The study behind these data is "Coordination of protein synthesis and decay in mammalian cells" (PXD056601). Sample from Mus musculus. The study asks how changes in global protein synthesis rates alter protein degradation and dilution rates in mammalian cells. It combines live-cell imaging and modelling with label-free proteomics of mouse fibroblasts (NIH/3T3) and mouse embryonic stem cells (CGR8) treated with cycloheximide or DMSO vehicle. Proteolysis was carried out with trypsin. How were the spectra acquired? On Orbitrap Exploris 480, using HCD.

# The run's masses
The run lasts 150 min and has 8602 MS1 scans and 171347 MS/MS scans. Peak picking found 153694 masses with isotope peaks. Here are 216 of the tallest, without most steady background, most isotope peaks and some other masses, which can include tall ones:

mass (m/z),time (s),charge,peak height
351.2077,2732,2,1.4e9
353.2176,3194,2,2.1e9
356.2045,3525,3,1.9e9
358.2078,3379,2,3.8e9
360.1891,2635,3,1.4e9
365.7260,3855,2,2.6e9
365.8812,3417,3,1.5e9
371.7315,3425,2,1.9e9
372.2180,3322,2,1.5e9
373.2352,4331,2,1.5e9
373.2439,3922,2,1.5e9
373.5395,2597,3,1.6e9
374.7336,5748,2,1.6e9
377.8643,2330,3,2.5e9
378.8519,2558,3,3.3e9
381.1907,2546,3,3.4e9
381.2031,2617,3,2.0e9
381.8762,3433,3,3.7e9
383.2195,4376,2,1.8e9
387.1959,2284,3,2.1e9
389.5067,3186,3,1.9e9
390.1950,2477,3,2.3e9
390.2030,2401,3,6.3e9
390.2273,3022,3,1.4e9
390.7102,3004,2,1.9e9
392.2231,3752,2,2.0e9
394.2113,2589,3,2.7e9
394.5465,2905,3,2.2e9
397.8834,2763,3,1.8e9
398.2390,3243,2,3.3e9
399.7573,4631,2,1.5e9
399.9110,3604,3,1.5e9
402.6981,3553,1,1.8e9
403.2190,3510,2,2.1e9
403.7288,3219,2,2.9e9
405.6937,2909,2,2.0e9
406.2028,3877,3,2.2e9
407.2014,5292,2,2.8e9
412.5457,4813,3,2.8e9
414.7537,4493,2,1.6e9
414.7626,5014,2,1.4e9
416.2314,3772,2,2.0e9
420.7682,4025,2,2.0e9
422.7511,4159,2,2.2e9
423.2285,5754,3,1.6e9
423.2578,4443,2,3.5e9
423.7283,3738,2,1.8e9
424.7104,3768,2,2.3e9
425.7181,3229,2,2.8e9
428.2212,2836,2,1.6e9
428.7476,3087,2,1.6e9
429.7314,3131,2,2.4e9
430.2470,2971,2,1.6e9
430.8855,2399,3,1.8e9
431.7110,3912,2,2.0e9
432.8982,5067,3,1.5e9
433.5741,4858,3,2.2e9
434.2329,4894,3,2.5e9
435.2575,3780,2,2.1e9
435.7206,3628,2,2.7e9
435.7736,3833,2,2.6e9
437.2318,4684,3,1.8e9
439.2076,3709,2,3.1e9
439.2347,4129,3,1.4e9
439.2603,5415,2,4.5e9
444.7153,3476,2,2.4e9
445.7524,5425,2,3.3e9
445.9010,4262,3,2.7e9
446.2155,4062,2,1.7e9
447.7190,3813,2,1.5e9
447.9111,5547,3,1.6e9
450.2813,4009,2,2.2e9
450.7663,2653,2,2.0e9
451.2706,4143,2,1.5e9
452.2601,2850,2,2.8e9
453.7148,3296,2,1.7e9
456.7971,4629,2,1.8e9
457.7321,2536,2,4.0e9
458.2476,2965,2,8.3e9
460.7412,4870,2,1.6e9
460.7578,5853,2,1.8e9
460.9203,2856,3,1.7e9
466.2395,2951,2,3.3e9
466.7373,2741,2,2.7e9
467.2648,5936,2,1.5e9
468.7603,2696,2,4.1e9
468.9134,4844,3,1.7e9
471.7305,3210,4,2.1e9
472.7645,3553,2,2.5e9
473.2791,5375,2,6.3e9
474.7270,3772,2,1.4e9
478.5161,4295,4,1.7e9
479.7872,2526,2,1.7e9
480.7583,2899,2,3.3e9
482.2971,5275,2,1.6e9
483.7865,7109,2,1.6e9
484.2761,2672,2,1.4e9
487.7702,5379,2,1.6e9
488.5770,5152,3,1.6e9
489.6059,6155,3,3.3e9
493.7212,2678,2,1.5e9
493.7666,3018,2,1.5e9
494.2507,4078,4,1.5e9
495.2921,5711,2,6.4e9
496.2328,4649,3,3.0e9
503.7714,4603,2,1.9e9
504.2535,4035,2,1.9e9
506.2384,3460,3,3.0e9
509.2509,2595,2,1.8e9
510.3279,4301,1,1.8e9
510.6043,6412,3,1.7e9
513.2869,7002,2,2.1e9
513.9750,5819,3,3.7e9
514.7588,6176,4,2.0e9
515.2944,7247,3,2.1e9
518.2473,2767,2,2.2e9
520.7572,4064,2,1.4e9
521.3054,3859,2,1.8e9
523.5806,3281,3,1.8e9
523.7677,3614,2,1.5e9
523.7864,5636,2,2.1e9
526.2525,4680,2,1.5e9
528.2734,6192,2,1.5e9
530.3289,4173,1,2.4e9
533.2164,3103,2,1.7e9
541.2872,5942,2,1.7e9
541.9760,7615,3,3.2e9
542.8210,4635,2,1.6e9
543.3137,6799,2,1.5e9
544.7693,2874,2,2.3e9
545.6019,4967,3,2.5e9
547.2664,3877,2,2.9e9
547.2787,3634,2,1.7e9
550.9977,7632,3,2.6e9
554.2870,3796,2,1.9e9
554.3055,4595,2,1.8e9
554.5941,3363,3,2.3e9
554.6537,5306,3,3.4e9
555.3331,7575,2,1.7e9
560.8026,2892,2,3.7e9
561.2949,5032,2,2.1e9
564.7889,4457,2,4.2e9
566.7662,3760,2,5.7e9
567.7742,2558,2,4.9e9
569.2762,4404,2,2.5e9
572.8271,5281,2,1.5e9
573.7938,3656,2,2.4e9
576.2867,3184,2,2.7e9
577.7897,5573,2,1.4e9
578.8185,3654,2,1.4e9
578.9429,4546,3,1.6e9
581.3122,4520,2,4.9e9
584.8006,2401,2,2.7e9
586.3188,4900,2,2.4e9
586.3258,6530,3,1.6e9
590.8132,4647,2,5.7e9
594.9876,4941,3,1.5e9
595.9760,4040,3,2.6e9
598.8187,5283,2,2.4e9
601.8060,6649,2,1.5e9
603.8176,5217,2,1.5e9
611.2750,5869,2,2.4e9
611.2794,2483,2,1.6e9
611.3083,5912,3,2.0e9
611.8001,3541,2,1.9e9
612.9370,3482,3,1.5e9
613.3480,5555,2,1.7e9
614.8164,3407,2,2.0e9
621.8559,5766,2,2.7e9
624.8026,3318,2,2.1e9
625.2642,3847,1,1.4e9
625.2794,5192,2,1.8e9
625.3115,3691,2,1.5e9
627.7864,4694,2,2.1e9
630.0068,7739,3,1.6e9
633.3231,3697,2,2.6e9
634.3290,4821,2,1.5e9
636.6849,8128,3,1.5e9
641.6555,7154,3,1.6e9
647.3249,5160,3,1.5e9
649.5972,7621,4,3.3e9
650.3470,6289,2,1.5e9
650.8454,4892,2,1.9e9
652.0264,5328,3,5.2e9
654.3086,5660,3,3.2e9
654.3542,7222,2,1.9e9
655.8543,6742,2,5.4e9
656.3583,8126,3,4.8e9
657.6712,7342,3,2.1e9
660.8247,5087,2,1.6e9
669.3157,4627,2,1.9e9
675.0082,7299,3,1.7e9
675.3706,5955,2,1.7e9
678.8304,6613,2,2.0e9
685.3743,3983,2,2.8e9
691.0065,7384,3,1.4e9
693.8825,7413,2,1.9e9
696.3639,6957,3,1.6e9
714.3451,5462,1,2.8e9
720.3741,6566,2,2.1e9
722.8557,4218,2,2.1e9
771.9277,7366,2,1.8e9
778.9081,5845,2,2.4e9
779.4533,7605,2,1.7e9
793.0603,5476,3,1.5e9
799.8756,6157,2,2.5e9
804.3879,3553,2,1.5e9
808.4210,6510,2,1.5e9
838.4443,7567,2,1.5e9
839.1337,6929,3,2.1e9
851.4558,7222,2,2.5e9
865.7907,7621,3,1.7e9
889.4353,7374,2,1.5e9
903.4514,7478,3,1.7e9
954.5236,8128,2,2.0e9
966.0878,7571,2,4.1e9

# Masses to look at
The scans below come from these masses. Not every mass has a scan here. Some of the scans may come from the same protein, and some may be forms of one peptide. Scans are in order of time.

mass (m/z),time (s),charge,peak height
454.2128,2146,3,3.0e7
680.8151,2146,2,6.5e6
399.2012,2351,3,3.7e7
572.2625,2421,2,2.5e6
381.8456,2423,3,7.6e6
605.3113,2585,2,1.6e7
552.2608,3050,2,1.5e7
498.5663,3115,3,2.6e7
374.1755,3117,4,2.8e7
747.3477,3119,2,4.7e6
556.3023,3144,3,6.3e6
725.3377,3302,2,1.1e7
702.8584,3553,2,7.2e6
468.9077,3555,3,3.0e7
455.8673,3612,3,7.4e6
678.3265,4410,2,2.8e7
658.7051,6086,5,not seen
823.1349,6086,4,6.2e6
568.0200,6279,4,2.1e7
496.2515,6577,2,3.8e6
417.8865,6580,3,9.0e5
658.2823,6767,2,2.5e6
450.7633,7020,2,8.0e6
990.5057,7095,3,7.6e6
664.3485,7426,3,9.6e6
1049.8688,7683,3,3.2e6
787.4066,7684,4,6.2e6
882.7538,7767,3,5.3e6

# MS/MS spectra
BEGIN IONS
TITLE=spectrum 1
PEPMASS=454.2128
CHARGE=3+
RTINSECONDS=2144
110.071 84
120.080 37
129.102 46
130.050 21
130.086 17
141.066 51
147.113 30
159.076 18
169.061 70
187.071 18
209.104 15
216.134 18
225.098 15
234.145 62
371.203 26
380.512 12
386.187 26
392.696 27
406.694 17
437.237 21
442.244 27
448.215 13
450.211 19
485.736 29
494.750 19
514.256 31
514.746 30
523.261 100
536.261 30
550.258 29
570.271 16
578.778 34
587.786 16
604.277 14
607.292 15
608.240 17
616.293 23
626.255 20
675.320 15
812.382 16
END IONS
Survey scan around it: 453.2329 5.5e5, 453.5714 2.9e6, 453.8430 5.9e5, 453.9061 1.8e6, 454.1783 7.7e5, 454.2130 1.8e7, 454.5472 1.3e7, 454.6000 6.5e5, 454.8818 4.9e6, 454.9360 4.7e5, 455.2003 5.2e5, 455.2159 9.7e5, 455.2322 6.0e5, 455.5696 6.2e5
Match: EGEGDRFQAHSK
Confidence: 0.99
Protein: Protein mono-ADP-ribosyltransferase PARP3 (Parp3, Q3ULW8)
Peak annotations:
y9++ 523.261
immonium H 110.071
b2-H2O 169.061
y2 234.145
y1-H2O 129.102
immonium F 120.080
y10-H2O++ 578.778
y9-H2O++ 514.256
y1 147.113
y9-NH3++ 514.746
y4 442.244
y3 371.203
y11++ 616.293
y7++ 437.237
b6-H2O 626.255
y8++ 494.750
b2 187.071
a2 159.076
y2-H2O 216.134
y1-NH3 130.086
y10++ 587.786
int(HS) 225.098
y11-H2O++ 607.292
int(AH) 209.104

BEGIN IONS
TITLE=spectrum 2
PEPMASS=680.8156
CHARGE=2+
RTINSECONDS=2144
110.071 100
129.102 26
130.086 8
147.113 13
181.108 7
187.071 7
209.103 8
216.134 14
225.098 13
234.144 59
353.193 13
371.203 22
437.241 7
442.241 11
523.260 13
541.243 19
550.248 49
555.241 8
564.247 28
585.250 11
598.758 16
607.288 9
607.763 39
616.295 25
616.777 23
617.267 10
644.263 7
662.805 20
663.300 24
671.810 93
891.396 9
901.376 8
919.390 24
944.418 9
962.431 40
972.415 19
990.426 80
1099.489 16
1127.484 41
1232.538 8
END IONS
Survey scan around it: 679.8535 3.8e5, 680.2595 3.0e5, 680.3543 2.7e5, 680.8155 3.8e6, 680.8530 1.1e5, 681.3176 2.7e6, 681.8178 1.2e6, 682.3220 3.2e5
Same neutral mass as scan 1, in a different charge state and at about the same time. Recurring here: scan 1's b2, y1, y2, y3, y4, y7++, y9++ and y11++.
Match: EGEGDRFQAHSK
Confidence: 0.99
Protein: Protein mono-ADP-ribosyltransferase PARP3 (Parp3, Q3ULW8)
Peak annotations:
immonium H 110.071
p-H2O++ 671.810
b9 990.426
y2 234.144
b10 1127.484
a9 962.431
b11++ 607.763
b10++ 564.247
y1-H2O 129.102
y11++ 616.295
b8 919.390
y3 371.203
b9-H2O 972.415
a10 1099.489
b11-H2O++ 598.758
y2-H2O 216.134
y9++ 523.260
int(HS) 225.098
y1 147.113
y3-H2O 353.193
y4 442.241
y11-H2O++ 607.288
a8 891.396
y1-NH3 130.086
int(AH) 209.103
b8-H2O 901.376
b10-H2O++ 555.241
b2 187.071
b6 644.263
int(AH-CO) 181.108
y7++ 437.241

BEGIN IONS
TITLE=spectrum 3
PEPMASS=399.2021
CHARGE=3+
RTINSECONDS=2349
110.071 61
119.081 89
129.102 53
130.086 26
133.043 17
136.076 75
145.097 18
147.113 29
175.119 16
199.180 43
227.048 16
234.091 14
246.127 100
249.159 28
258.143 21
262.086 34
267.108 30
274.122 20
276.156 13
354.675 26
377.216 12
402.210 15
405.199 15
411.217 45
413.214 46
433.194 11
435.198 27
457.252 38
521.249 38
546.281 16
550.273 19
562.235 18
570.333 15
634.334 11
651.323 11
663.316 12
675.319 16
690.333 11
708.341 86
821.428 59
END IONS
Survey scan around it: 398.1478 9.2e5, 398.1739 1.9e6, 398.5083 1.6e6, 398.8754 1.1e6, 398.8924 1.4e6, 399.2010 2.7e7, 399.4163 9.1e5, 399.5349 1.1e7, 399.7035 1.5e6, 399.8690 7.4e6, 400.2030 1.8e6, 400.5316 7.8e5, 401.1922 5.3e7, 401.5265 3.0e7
Match: TC[Carbamidomethyl]ILGTHHEK
Confidence: 0.99
Protein: Huntingtin-interacting protein 1 (Hip1, Q8VD75)
Peak annotations:
int(C[Carbamidomethyl]I-CO) 246.127
y6 708.341
immonium H 110.071
y7 821.428
y1-H2O 129.102
y3 413.214
y7++ 411.217
b2 262.086
int(HE) 267.108
y1 147.113
y1-NH3 130.086
y6++ 354.675
y2-H2O 258.143
int(C[Carbamidomethyl]I) 274.122
y4 550.273
immonium C(cam) 133.043
y7-H2O++ 402.210
a2 234.091
y2 276.156
int(GTHH) 433.194
y5 651.323
y6-H2O 690.333

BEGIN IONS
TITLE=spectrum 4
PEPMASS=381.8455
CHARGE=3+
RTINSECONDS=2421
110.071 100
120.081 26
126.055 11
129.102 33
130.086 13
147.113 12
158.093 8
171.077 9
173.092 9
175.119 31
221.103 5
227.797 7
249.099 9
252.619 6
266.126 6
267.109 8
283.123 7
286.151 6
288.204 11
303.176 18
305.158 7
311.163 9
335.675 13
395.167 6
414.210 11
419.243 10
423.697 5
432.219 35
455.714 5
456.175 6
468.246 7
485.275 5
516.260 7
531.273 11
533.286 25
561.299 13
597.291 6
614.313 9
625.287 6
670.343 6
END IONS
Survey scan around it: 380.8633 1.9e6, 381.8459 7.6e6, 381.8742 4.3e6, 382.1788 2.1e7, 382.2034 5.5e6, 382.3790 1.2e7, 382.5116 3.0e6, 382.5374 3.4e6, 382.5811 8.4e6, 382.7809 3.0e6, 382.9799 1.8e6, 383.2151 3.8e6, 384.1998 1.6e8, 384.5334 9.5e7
Match: QSEEHNMLR
Confidence: 0.99
Protein: Importin-11 (Ipo11, Q8K2V6)
Peak annotations:
immonium H 110.071
y1 175.119
y4 533.286
y5++ 335.675
y2 288.204
y3 419.243
int(EH-H2O) 249.099
y1-NH3 158.093
int(EH) 267.109
y4-NH3 516.260
b4-H2O 456.175
y5 670.343
y7-H2O++ 455.714

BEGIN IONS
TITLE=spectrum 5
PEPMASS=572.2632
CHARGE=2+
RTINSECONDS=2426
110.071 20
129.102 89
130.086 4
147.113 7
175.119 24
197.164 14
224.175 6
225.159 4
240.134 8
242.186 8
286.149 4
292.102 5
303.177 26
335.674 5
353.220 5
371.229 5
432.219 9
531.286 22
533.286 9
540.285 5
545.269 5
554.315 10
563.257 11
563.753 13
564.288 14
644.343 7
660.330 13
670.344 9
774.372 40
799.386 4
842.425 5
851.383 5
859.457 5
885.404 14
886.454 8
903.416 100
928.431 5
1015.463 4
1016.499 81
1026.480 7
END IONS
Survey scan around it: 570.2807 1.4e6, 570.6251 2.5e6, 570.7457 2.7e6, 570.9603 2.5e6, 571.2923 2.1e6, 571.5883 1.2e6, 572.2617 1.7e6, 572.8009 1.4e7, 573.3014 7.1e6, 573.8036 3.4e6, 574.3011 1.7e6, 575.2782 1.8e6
Same neutral mass as scan 4, in a different charge state and at about the same time. Shared peaks include scan 4's y1, y4, y5 and y5++.
Match: QSEEHNMLR
Confidence: 0.99
Protein: Importin-11 (Ipo11, Q8K2V6)
Peak annotations:
y1 175.119
immonium H 110.071
p-NH3++ 563.753
p-H2O++ 563.257
y5 670.344
y4 533.286
y7 928.431
y5++ 335.674
y8 1015.463
y6 799.386
Another precursor seems to contribute: KLENEVEQR [z=2] - b2 242.186, y2 303.177, b3 371.229, y3 432.219, y4 531.286, y5 660.330, y6 774.372, b7 842.425, y7 903.416, y8 1016.499

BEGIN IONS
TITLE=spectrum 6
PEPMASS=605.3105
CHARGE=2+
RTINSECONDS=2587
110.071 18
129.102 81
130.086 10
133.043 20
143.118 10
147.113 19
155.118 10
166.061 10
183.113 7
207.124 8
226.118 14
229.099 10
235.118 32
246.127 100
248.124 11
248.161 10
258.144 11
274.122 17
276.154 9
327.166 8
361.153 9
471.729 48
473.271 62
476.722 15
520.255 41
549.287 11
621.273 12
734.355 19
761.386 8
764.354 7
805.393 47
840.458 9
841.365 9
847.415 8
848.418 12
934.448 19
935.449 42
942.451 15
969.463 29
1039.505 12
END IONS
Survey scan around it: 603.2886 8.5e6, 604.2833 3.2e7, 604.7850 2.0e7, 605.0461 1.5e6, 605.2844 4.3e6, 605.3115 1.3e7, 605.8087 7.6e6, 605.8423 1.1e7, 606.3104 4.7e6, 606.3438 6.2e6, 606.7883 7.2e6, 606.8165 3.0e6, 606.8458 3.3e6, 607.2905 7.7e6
Match: VAPHALSEEEK
Confidence: 0.99
Protein: Importin-11 (Ipo11, Q8K2V6)
Peak annotations:
y1-H2O 129.102
y8++ 471.729
y7 805.393
y9++ 520.255
y6 734.355
y1 147.113
immonium H 110.071
y8 942.451
y9 1039.505
y5 621.273
y2-H2O 258.144
y1-NH3 130.086
a2 143.118
y2 276.154
Another precursor seems to contribute: C[Carbamidomethyl]LSSATDPQTK [z=2] - y2 248.161, b2 274.122, b3 361.153, y4 473.271, y8 847.415, y9 934.448

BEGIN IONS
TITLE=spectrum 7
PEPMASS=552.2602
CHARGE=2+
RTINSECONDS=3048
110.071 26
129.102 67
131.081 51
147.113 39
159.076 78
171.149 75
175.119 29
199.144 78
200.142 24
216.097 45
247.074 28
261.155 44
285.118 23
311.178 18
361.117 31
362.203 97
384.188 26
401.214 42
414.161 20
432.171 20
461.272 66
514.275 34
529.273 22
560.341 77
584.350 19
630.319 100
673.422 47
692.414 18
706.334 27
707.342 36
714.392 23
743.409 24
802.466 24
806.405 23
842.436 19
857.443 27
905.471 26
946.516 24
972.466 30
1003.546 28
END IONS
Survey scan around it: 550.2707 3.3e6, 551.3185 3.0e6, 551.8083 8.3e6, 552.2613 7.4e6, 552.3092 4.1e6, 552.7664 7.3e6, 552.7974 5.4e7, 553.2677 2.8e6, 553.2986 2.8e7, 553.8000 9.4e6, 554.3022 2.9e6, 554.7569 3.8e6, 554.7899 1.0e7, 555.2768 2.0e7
Match: MDNITQPER
Confidence: 0.99
Protein: Importin-11 (Ipo11, Q8K2V6)
Peak annotations:
y5 630.319
y3 401.214
b3 361.117
y8 972.466
y1 175.119
b2 247.074
y7 857.443
y3-NH3 384.188
y6 743.409
y4 529.273
Another precursor seems to contribute: TGGSEIVVTNK [z=2] - y1 147.113, b2 159.076, b3 216.097, y2 261.155, y3 362.203, b5 432.171, y4 461.272, y5 560.341, y6 673.422, y7 802.466, y9 946.516, y10 1003.546

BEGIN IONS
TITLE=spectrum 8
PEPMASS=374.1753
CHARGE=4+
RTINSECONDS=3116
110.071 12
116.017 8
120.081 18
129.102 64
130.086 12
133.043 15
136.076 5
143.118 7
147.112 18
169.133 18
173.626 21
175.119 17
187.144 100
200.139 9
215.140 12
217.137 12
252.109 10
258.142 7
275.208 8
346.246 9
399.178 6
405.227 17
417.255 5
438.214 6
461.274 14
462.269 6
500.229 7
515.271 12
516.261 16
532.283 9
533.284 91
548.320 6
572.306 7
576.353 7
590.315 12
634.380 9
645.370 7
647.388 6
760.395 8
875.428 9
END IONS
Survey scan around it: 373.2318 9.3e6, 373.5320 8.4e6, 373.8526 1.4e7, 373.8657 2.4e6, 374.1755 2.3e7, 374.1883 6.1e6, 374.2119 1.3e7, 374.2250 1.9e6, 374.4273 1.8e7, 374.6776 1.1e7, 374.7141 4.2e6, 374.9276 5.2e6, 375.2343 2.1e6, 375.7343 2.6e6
Match: MNHFTC[Carbamidomethyl]LEDAKK
Confidence: 0.90
Protein: Protein mono-ADP-ribosyltransferase PARP3 (Parp3, Q3ULW8)
Peak annotations:
y1-H2O 129.102
y3++ 173.626
immonium F 120.081
y1 147.112
immonium C(cam) 133.043
y4 461.274
y5 590.315
immonium H 110.071
y1-NH3 130.086
y3 346.246
y2 275.208
y5-H2O 572.306
int(NHFT) 500.229
int(NHF) 399.178
Another precursor seems to contribute: LMDDLDRNK [z=3] - y3 417.255, y4 532.283, y5 645.370, y6 760.395, y7 875.428

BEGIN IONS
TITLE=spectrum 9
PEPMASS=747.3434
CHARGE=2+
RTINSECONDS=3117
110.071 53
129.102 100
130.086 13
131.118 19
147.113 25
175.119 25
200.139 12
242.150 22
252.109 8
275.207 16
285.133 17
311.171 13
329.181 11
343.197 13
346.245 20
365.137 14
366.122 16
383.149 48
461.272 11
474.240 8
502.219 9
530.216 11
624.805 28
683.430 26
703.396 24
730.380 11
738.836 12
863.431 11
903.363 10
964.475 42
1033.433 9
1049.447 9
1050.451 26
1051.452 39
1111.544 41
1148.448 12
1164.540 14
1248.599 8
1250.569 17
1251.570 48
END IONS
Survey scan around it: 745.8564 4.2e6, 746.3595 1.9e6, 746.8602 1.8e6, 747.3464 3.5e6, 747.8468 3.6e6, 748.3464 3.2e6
Same neutral mass as scan 8, in a different charge state and at about the same time. The peaks in common include that scan's y1, y2, y3 and y4.
Match: MNHFTC[Carbamidomethyl]LEDAKK
Confidence: 0.99
Protein: Protein mono-ADP-ribosyltransferase PARP3 (Parp3, Q3ULW8)
Peak annotations:
y1-H2O 129.102
immonium H 110.071
b3 383.149
y8 964.475
y9 1111.544
y10++ 624.805
y1 147.113
y6 703.396
y3 346.245
int(HF) 285.133
b3-NH3 366.122
y2 275.207
b3-H2O 365.137
y1-NH3 130.086
y6-H2O++ 343.197
p-NH3++ 738.836
b9 1148.448
int(AK) 200.139
y4 461.272
y7 863.431
b4 530.216
a4 502.219
int(NH) 252.109
y10 1248.599

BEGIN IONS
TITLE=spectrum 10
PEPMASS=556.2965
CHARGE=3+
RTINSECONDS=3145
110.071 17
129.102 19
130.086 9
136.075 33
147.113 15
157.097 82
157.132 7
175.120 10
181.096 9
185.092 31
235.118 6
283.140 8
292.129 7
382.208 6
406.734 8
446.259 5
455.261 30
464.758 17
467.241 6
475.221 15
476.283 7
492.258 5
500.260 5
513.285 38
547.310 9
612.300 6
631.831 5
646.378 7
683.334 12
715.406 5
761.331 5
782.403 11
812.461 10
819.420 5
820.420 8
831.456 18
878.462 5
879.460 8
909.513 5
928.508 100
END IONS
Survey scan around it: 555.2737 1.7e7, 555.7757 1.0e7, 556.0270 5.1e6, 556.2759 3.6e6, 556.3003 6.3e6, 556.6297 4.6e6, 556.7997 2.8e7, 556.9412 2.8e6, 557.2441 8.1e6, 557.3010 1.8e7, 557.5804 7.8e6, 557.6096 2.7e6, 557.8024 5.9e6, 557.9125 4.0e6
Match: VAPHALSEEEKSTLR
Confidence: 0.60
Protein: Importin-11 (Ipo11, Q8K2V6), if the peptide is right
Peak annotations:
immonium H 110.071
y1 175.120
y4 476.283
y12+++ 467.241
y11++ 631.831
y6-H2O 715.406
Another precursor seems to contribute: SPPGQVTEAVK [z=2] - y1 147.113, b2 185.092, y4 446.259, y5 547.310, y6 646.378, y8 831.456, y9 928.508

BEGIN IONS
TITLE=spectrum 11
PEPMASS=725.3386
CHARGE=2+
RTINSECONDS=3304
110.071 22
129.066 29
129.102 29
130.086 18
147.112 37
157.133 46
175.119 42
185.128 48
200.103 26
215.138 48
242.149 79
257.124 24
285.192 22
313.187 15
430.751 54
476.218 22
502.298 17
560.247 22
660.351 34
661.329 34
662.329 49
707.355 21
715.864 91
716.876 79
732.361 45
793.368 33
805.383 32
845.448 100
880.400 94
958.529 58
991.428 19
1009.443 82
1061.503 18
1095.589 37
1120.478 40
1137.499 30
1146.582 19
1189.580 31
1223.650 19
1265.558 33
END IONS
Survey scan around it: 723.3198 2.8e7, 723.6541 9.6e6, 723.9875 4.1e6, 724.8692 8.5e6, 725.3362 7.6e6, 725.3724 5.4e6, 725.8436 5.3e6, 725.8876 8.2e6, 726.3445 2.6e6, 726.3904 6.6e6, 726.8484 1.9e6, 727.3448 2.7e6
Match: LAGAQESMC[Carbamidomethyl]QQVK
Confidence: 0.90
Protein: Huntingtin-interacting protein 1 (Hip1, Q8VD75)
Peak annotations:
y7 880.400
y8 1009.443
b3 242.149
y5 662.329
b2 185.128
a2 157.133
y9-NH3 1120.478
y1 147.112
y11 1265.558
y6 793.368
y9 1137.499
int(AG) 129.066
y1-H2O 129.102
int(AQ) 200.103
int(QQ) 257.124
a4 285.192
y9-H2O++ 560.247
y8-H2O 991.428
y1-NH3 130.086
y4 502.298
b4 313.187
Another precursor seems to contribute: QVQHILASASPSGR [z=2] - y1 175.119, y7 661.329, y8 732.361, y9 845.448, y10 958.529, y11 1095.589, y12 1223.650

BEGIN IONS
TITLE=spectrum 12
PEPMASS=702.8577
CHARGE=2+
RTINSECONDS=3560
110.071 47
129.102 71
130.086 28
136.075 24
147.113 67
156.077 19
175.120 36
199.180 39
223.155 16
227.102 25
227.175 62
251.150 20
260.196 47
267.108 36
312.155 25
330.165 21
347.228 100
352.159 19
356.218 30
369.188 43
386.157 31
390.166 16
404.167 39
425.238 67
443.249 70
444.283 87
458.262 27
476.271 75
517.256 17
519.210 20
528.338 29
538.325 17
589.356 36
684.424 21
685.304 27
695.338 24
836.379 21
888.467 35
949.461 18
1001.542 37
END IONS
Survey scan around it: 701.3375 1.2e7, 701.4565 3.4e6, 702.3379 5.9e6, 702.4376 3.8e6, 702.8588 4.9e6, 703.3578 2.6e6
Match: EHHITIDDPSLK
Confidence: 0.99
Protein: Protein mono-ADP-ribosyltransferase PARP3 (Parp3, Q3ULW8)
Peak annotations:
y3 347.228
y4 444.283
y1-H2O 129.102
int(ITID) 443.249
y1 147.113
immonium H 110.071
y2 260.196
b3 404.167
y9 1001.542
b2 267.108
y8 888.467
b3-H2O 386.157
y1-NH3 130.086
int(TID-H2O) 312.155
int(TID) 330.165
b4 517.256

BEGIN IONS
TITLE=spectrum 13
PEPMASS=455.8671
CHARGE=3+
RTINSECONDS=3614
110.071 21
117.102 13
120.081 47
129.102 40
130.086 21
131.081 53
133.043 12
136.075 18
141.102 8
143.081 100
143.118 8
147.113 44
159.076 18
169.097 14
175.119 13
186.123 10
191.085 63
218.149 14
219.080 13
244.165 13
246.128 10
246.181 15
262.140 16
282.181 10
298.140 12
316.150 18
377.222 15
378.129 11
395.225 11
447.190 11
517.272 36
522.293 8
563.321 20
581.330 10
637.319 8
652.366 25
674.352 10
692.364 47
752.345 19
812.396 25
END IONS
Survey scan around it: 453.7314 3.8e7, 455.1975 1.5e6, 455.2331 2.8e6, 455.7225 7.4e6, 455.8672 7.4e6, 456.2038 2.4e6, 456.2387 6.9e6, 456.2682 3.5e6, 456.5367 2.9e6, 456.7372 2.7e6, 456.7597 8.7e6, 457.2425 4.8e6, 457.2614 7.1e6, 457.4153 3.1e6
Match: MNHFTC[Carbamidomethyl]LEDAK
Confidence: 0.60
Protein: Protein mono-ADP-ribosyltransferase PARP3 (Parp3, Q3ULW8), if the peptide is right
Peak annotations:
immonium F 120.081
y1 147.113
y1-H2O 129.102
immonium H 110.071
y1-NH3 130.086
y3-NH3 316.150
y2 218.149
immonium C(cam) 133.043

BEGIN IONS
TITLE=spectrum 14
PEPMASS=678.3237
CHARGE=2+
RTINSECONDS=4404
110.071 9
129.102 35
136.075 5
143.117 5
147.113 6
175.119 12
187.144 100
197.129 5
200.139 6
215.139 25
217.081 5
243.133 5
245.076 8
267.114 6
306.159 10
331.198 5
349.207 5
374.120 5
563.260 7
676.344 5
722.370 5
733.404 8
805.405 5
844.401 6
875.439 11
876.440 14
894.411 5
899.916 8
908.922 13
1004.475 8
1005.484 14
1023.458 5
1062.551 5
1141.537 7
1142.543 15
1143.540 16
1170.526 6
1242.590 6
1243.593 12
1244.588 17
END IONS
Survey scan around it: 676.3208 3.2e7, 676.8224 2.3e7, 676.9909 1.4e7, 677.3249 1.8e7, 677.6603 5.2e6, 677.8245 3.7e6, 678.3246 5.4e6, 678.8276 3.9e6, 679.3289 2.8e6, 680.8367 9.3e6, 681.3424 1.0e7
Match: GKFEELMVC[Carbamidomethyl]SR
Confidence: 0.90
Protein: Huntingtin-interacting protein 1 (Hip1, Q8VD75)
Peak annotations:
y1 175.119
y9 1170.526
y8 1023.458
y7 894.411
Another precursor seems to contribute: TLEDEAKTHEAQIQEMR [z=3] - b2 215.139, y2 306.159, y4 563.260, y5 676.344, y7 875.439, y9 1141.537, y10 1242.590

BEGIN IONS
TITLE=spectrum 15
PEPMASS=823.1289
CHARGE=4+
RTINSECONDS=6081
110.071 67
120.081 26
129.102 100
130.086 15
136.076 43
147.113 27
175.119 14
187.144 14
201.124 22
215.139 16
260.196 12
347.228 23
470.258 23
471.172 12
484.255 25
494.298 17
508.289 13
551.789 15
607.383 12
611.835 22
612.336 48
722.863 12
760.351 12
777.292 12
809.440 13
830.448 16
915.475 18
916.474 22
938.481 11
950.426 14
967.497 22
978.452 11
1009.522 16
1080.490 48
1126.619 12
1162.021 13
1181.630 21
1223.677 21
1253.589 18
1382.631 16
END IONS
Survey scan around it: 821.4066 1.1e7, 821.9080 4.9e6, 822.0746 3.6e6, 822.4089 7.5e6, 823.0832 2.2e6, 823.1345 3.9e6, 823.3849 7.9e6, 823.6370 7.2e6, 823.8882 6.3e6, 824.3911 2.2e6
Match: KTLVLDC[Carbamidomethyl]HYPEDEIGHEDEAESDIFSIK
Confidence: 0.90
Protein: Complement component 1 Q subcomponent-binding protein, mitochondrial (C1qbp, O35658)
Peak annotations:
y1-H2O 129.102
immonium H 110.071
y19++ 1080.490
immonium Y 136.076
y1 147.113
immonium F 120.081
b8++ 484.255
y3 347.228
b8 967.497
int(SI) 201.124
y11 1253.589
y4 494.298
b7 830.448
int(TL) 215.139
y12 1382.631
y9 1009.522
y1-NH3 130.086
int(TL-CO) 187.144
y20++ 1162.021
y7 809.440
y2 260.196
int(PEDE) 471.172
y13++ 760.351
y5 607.383
y8 938.481

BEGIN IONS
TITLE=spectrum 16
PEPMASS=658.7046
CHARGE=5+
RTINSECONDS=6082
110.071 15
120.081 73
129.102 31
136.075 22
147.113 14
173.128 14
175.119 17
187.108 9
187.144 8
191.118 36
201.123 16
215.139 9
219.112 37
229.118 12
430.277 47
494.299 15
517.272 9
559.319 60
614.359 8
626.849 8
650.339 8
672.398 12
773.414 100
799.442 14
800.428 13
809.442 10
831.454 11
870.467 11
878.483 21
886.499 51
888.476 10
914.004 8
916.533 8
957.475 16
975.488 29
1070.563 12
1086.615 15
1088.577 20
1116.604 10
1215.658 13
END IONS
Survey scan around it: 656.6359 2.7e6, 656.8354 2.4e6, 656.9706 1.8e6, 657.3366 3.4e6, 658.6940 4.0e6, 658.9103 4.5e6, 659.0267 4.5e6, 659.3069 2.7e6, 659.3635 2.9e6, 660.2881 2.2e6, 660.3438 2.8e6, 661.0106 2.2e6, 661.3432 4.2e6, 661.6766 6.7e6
The same neutral mass as scan 15, at another charge and at about the same time. Shared peaks include that scan's y1, y4 and y7.
Match: KTLVLDC[Carbamidomethyl]HYPEDEIGHEDEAESDIFSIK
Confidence: 0.60
Protein: Complement component 1 Q subcomponent-binding protein, mitochondrial (C1qbp, O35658), if the peptide is right
Peak annotations:
immonium F 120.081
y1-H2O 129.102
immonium Y 136.075
immonium H 110.071
y4 494.299
y1 147.113
y7 809.442
Another precursor seems to contribute: FAANINKESIIDVEGVVR [z=3] - y1 175.119, b2 219.112, y4 430.277, y5 559.319, y7 773.414, y8 886.499, b9 975.488, y10 1086.615, b10 1088.577, y11 1215.658

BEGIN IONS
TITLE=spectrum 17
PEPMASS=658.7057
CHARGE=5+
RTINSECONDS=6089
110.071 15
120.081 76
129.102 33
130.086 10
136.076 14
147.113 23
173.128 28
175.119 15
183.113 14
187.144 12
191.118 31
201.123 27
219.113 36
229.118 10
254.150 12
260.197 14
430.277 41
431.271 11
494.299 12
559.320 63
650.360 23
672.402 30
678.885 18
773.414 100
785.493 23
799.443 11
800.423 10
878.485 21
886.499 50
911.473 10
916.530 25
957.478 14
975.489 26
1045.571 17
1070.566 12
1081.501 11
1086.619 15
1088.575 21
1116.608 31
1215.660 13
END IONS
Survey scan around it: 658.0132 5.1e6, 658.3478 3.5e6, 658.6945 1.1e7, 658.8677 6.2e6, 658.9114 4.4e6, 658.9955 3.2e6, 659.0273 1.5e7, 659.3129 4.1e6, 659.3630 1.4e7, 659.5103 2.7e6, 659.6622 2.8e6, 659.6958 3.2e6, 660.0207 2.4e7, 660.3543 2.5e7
Same neutral mass as scan 15, at another charge and at about the same time. Recurring here: that scan's y1, y2 and y4.
Match: KTLVLDC[Carbamidomethyl]HYPEDEIGHEDEAESDIFSIK
Confidence: 0.60
Protein: Complement component 1 Q subcomponent-binding protein, mitochondrial (C1qbp, O35658), if the peptide is right
Peak annotations:
immonium F 120.081
y1-H2O 129.102
y1 147.113
immonium H 110.071
y2 260.197
immonium Y 136.076
y4 494.299
y1-NH3 130.086
Another precursor seems to contribute: FAANINKESIIDVEGVVR [z=3] - y1 175.119, b2 219.113, y4 430.277, y5 559.320, y7 773.414, y8 886.499, b9 975.489, y10 1086.619, b10 1088.575, y11 1215.660

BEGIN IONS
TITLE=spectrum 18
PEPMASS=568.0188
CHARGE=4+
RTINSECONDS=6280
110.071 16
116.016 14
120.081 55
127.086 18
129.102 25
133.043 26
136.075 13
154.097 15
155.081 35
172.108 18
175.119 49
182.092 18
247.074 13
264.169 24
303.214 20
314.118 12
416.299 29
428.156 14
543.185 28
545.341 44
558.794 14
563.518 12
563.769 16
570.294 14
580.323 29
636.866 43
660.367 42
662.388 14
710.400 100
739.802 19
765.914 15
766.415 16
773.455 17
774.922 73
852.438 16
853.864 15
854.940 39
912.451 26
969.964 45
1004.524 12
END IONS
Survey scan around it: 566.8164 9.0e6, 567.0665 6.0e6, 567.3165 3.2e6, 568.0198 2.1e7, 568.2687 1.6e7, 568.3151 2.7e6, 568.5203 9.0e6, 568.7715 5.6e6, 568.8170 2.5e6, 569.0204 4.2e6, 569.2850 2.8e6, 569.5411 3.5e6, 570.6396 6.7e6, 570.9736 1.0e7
Match: QAMDDC[Carbamidomethyl]EFLRTELDELKR
Confidence: 0.99
Protein: Huntingtin-interacting protein 1 (Hip1, Q8VD75)
Peak annotations:
y11++ 710.400
y12++ 774.922
immonium F 120.081
y1 175.119
y15++ 969.964
y4 545.341
y10++ 636.866
y5 660.367
y13++ 854.940
y9++ 580.323
y3 416.299
b5-H2O 543.185
y14++ 912.451
immonium C(cam) 133.043
y4-H2O++ 264.169
y2 303.214
b12-H2O++ 739.802
a2 172.108
b2-H2O 182.092
y6 773.455
p-H2O++++ iso1 563.769
y12-NH3++ 766.415
y12-H2O++ 765.914
b14-H2O++ 853.864
y13+++ 570.294
b4-H2O 428.156
int(MD) 247.074
b3-NH3 314.118
p-H2O++++ 563.518

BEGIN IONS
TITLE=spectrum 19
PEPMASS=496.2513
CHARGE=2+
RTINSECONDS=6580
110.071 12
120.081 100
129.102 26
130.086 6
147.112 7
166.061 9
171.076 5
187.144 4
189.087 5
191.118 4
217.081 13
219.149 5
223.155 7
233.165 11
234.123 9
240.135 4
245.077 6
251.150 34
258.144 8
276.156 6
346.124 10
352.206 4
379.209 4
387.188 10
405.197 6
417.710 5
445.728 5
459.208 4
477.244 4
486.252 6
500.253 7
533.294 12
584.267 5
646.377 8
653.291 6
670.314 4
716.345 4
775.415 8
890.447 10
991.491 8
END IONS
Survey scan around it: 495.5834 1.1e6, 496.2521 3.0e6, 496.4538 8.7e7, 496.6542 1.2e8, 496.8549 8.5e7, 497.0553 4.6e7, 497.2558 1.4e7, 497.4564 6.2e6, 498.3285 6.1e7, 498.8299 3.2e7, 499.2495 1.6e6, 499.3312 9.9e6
Match: TDEIKEEK
Confidence: 0.99
Protein: Complement component 1 Q subcomponent-binding protein, mitochondrial (C1qbp, O35658)
Peak annotations:
y1-H2O 129.102
b2 217.081
y4 533.294
b3 346.124
y3-H2O 387.188
y7 890.447
p 991.491
y6 775.415
y2-H2O 258.144
y5 646.377
y1 147.112
y3 405.197
int(DEIK) 486.252
y2 276.156
y1-NH3 130.086
y7++ 445.728
a2 189.087
y6-H2O++ 379.209
b4 459.208
b6 716.345

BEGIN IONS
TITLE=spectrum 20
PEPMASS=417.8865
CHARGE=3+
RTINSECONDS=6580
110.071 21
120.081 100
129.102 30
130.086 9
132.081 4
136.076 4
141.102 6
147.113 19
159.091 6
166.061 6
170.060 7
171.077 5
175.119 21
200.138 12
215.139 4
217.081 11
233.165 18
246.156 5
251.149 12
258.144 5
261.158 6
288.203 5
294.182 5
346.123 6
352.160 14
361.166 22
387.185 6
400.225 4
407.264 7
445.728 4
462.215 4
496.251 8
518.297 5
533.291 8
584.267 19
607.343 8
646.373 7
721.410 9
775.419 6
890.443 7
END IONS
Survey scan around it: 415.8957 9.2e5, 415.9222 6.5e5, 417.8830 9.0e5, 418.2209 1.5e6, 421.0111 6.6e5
Compared with scan 19, the neutral mass is about 260.15 Da heavier. The peaks in common include scan 19's y1, y4, y5, y6, y7 and y7++.
Match: FLTDEIKEEK
Confidence: 0.99
Protein: Complement component 1 Q subcomponent-binding protein, mitochondrial (C1qbp, O35658)
Peak annotations:
immonium F 120.081
y1-H2O 129.102
y1 147.113
a2 233.165
int(TD) 217.081
y1-NH3 130.086
y4 533.291
y8++ 496.251
y5 646.373
y7 890.443
b2 261.158
int(TDE) 346.123
y3-H2O 387.185
y6 775.419
y2-H2O 258.144
int(LT) 215.139
y7++ 445.728

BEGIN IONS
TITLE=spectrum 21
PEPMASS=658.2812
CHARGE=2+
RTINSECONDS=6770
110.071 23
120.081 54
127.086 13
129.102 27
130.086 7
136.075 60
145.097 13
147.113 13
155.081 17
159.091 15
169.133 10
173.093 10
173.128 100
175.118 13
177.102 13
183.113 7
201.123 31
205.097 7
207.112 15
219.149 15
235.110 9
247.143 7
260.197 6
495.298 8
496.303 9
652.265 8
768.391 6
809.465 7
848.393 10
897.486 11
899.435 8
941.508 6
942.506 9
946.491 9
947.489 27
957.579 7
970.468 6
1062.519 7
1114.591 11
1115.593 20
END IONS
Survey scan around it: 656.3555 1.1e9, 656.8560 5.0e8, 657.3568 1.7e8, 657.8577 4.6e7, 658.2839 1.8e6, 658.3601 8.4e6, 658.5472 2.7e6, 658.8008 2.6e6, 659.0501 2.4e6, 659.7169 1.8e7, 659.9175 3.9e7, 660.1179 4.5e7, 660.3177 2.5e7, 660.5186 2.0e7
Match: none found

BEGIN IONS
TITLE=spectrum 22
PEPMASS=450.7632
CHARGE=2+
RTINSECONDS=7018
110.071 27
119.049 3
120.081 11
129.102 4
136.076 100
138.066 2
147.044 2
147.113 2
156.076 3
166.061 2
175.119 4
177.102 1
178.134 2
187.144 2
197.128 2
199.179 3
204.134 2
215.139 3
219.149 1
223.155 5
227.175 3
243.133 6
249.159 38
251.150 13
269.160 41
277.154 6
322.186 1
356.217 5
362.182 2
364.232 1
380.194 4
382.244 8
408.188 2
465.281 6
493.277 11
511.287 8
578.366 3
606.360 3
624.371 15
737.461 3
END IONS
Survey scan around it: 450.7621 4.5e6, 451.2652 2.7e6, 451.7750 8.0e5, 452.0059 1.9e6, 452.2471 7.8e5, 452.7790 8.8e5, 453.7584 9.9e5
Match: YLLEIHL
Confidence: 0.99
Protein: Protein mono-ADP-ribosyltransferase PARP3 (Parp3, Q3ULW8)
Peak annotations:
immonium Y 136.076
y2 269.160
a2 249.159
immonium H 110.071
y5 624.371
y2-H2O 251.150
y4-H2O 493.277
y3 382.244
y4 511.287
b2 277.154
int(LE) 243.133
int(LLE) 356.217
int(EIH) 380.194
y6 737.461
int(LE-CO) 215.139
y5-H2O 606.360
int(LL-CO) 199.179
int(LL) 227.175
int(EIH-H2O) 362.182
y3-H2O 364.232

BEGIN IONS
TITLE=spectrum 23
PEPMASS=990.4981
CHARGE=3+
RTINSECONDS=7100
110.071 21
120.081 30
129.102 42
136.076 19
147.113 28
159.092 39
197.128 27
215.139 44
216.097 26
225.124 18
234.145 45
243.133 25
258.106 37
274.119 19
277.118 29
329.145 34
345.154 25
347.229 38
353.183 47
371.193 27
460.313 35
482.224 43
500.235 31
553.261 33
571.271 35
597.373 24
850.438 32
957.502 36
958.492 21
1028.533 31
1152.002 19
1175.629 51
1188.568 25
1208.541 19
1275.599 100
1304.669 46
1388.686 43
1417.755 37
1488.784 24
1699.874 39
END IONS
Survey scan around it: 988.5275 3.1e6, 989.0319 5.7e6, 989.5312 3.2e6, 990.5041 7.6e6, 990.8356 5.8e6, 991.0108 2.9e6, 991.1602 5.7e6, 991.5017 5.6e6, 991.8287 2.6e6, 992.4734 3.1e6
Match: EIQEALSQLEEPTLISC[Carbamidomethyl]AGSTDHLLSK
Confidence: 0.99
Protein: Huntingtin-interacting protein 1 (Hip1, Q8VD75)
Peak annotations:
y12 1275.599
b3-H2O 353.183
y2 234.145
a2 215.139
y13 1388.686
b4-H2O 482.224
y1-H2O 129.102
y16 1699.874
y3 347.229
int(QE) 258.106
y9 957.502
y4 460.313
b5 571.271
int(QEA) 329.145
b5-H2O 553.261
y16++ 850.438
y10 1028.533
b4 500.235
y1 147.113
b3 371.193
int(SQ) 216.097
y11 1188.568
b2 243.133
y5 597.373
immonium H 110.071
b2-H2O 225.124

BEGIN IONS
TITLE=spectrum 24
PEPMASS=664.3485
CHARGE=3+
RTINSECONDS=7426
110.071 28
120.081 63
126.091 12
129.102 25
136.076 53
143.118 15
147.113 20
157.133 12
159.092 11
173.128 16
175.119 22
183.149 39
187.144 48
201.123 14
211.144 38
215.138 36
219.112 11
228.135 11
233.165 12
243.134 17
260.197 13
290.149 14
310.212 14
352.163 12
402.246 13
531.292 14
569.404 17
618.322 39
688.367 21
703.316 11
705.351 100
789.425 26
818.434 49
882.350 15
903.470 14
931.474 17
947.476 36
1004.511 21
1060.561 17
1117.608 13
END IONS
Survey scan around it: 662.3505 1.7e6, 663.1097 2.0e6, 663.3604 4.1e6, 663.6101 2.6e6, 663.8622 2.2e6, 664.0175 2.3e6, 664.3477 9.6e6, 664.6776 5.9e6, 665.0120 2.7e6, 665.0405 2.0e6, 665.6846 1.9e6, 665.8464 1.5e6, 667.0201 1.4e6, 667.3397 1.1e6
Match: IFQNMSPLLELSSENLR
Confidence: 0.99
Protein: Importin-11 (Ipo11, Q8K2V6)
Peak annotations:
y6 705.351
immonium F 120.081
y7 818.434
y5 618.322
int(PL-CO) 183.149
int(PL) 211.144
y8 947.476
int(LE-CO) 215.138
y1 175.119
b8 931.474
int(LE) 243.134
y9 1060.561
int(LS-CO) 173.128
y4 531.292
int(LS) 201.123
a8 903.470
y3 402.246
a2 233.165
int(NL) 228.135
b6-H2O 703.316

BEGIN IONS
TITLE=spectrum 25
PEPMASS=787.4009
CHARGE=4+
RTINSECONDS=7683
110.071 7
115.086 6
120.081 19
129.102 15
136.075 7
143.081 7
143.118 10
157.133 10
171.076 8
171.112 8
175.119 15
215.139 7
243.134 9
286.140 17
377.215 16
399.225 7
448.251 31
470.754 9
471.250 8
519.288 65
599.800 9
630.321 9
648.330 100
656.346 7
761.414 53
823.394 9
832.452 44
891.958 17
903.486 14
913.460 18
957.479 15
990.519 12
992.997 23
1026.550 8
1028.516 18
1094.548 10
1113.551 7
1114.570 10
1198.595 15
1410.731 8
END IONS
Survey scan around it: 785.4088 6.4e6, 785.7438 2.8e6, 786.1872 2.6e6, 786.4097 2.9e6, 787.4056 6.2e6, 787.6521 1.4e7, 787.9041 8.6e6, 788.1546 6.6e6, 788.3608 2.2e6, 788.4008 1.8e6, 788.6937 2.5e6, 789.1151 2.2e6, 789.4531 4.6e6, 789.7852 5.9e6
Match: GLDIKQEELGDLVDKEMAATSAAIEAATTR
Confidence: 0.99
Protein: Huntingtin-interacting protein 1 (Hip1, Q8VD75)
Peak annotations:
y6 648.330
y5 519.288
y7 761.414
y8 832.452
y4 448.251
b18++ 992.997
b8 913.460
b19++ 1028.516
b3 286.140
b16++ 891.958
y3 377.215
b11 1198.595
b17++ 957.479
y1 175.119
y9 903.486
y10 990.519
a2 143.118
b11++ 599.800
y6-H2O 630.321
int(EL) 243.134
b9 1026.550
b2 171.112
int(EL-CO) 215.139
b21-H2O++ 1113.551
b12++ 656.346
b4 399.225
int(AA) 143.081
int(AA-CO) 115.086

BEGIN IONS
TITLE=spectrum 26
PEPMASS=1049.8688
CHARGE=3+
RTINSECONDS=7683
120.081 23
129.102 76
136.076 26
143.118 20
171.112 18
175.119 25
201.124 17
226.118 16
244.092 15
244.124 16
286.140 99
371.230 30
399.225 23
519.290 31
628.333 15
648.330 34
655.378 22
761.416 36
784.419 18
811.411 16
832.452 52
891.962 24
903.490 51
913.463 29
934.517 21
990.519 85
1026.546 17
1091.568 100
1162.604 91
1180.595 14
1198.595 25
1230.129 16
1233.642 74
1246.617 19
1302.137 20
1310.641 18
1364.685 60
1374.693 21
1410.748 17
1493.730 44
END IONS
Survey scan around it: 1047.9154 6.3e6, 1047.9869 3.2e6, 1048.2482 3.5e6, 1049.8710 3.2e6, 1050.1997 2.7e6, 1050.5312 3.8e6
Match: GLDIKQEELGDLVDKEMAATSAAIEAATTR via the M+1 peak
Confidence: 0.99
Protein: Huntingtin-interacting protein 1 (Hip1, Q8VD75)
Peak annotations:
y11 1091.568
b3 286.140
y12 1162.604
y10 990.519
y13 1233.642
y14 1364.685
y8 832.452
y9 903.490
y15 1493.730
y7 761.416
y6 648.330
y5 519.290
a4 371.230
b8 913.463
y1 175.119
b11 1198.595
b16++ 891.962
b4 399.225
b6 655.378
y26++ 1374.693
a2 143.118
y25-NH3++ 1302.137
y24++ 1246.617
y25++ 1310.641
b2 171.112
b7 784.419
b13 1410.748
b9 1026.546
y16++ 811.411
b11-H2O 1180.595

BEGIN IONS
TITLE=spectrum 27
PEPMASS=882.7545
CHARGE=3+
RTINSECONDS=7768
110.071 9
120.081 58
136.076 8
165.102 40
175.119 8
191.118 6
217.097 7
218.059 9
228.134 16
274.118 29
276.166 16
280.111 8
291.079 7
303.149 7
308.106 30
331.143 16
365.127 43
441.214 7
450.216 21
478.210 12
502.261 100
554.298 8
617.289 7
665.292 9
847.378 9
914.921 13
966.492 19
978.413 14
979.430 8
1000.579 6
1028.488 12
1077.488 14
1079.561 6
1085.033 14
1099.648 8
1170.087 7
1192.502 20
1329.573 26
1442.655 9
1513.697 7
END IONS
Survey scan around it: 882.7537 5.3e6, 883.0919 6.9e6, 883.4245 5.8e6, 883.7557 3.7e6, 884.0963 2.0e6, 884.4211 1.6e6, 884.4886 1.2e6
Match: FC[Carbamidomethyl]GIINISVEALHDVMTEDPETR
Confidence: 0.99
Protein: Importin-11 (Ipo11, Q8K2V6)
Peak annotations:
y4 502.261
immonium F 120.081
b3 365.127
b2 308.106
y11 1329.573
a4 450.216
int(C[Carbamidomethyl]GI) 331.143
int(IN) 228.134
y2 276.166
y8 978.413
y9 1077.488
y19++ 1085.033
y16++ 914.921
y18++ 1028.488
b4 478.210
y7 847.378
y12 1442.655
immonium H 110.071
y11++ 665.292
int(C[Carbamidomethyl]G) 218.059
y1 175.119
a2 280.111
y13 1513.697
y21++ 1170.087
y5 617.289

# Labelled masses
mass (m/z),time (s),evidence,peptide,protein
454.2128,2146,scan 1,EGEGDRFQAHSK,Parp3
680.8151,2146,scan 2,EGEGDRFQAHSK,Parp3
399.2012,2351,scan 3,TC[Carbamidomethyl]ILGTHHEK,Hip1
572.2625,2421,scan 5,QSEEHNMLR,Ipo11
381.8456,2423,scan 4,QSEEHNMLR,Ipo11
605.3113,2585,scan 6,VAPHALSEEEK,Ipo11
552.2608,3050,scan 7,MDNITQPER,Ipo11
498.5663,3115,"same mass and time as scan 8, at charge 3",MNHFTC[Carbamidomethyl]LEDAKK,Parp3
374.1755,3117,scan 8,MNHFTC[Carbamidomethyl]LEDAKK,Parp3
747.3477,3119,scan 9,MNHFTC[Carbamidomethyl]LEDAKK,Parp3
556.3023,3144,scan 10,VAPHALSEEEKSTLR (uncertain),"Ipo11, if the peptide is right"
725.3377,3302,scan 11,LAGAQESMC[Carbamidomethyl]QQVK,Hip1
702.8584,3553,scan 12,EHHITIDDPSLK,Parp3
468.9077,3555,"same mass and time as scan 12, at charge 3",EHHITIDDPSLK,Parp3
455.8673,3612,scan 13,MNHFTC[Carbamidomethyl]LEDAK (uncertain),"Parp3, if the peptide is right"
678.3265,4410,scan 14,GKFEELMVC[Carbamidomethyl]SR,Hip1
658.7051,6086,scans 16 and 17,KTLVLDC[Carbamidomethyl]HYPEDEIGHEDEAESDIFSIK (uncertain),"C1qbp, if the peptide is right"
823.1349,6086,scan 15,KTLVLDC[Carbamidomethyl]HYPEDEIGHEDEAESDIFSIK,C1qbp
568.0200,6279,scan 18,QAMDDC[Carbamidomethyl]EFLRTELDELKR,Hip1
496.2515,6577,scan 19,TDEIKEEK,C1qbp
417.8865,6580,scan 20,FLTDEIKEEK,C1qbp
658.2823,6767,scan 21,unknown,-
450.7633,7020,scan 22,YLLEIHL,Parp3
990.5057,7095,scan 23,EIQEALSQLEEPTLISC[Carbamidomethyl]AGSTDHLLSK,Hip1
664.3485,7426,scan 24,IFQNMSPLLELSSENLR,Ipo11
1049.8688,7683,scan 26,GLDIKQEELGDLVDKEMAATSAAIEAATTR via the M+1 peak,Hip1
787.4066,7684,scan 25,GLDIKQEELGDLVDKEMAATSAAIEAATTR,Hip1
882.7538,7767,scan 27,FC[Carbamidomethyl]GIINISVEALHDVMTEDPETR,Ipo11

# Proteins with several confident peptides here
- Scans 1, 2, 8, 9, 12 and 22: 4 peptides of Protein mono-ADP-ribosyltransferase PARP3 (Parp3, Q3ULW8). These scans cover residues 109-120, 364-375, 449-460 and 527-533 of its 533 residues. Scan 13 may belong here too.
- Scans 3, 11, 14, 18, 23, 25 and 26: 6 peptides of Huntingtin-interacting protein 1 (Hip1, Q8VD75). These scans cover residues 62-71, 425-442, 597-609, 626-652, 763-792 and 890-900 of its 1029 residues.
- Scans 4, 5, 6, 7, 24 and 27: 5 peptides of Importin-11 (Ipo11, Q8K2V6). These scans cover residues 77-87, 612-620, 688-704, 836-844 and 867-889 of its 975 residues. Scan 10 may belong here too.
- Scans 15, 19 and 20: 3 peptides of Complement component 1 Q subcomponent-binding protein, mitochondrial (C1qbp, O35658). These scans cover residues 82-91 and 176-203 of its 278 residues. Scans 16 and 17 may belong here too.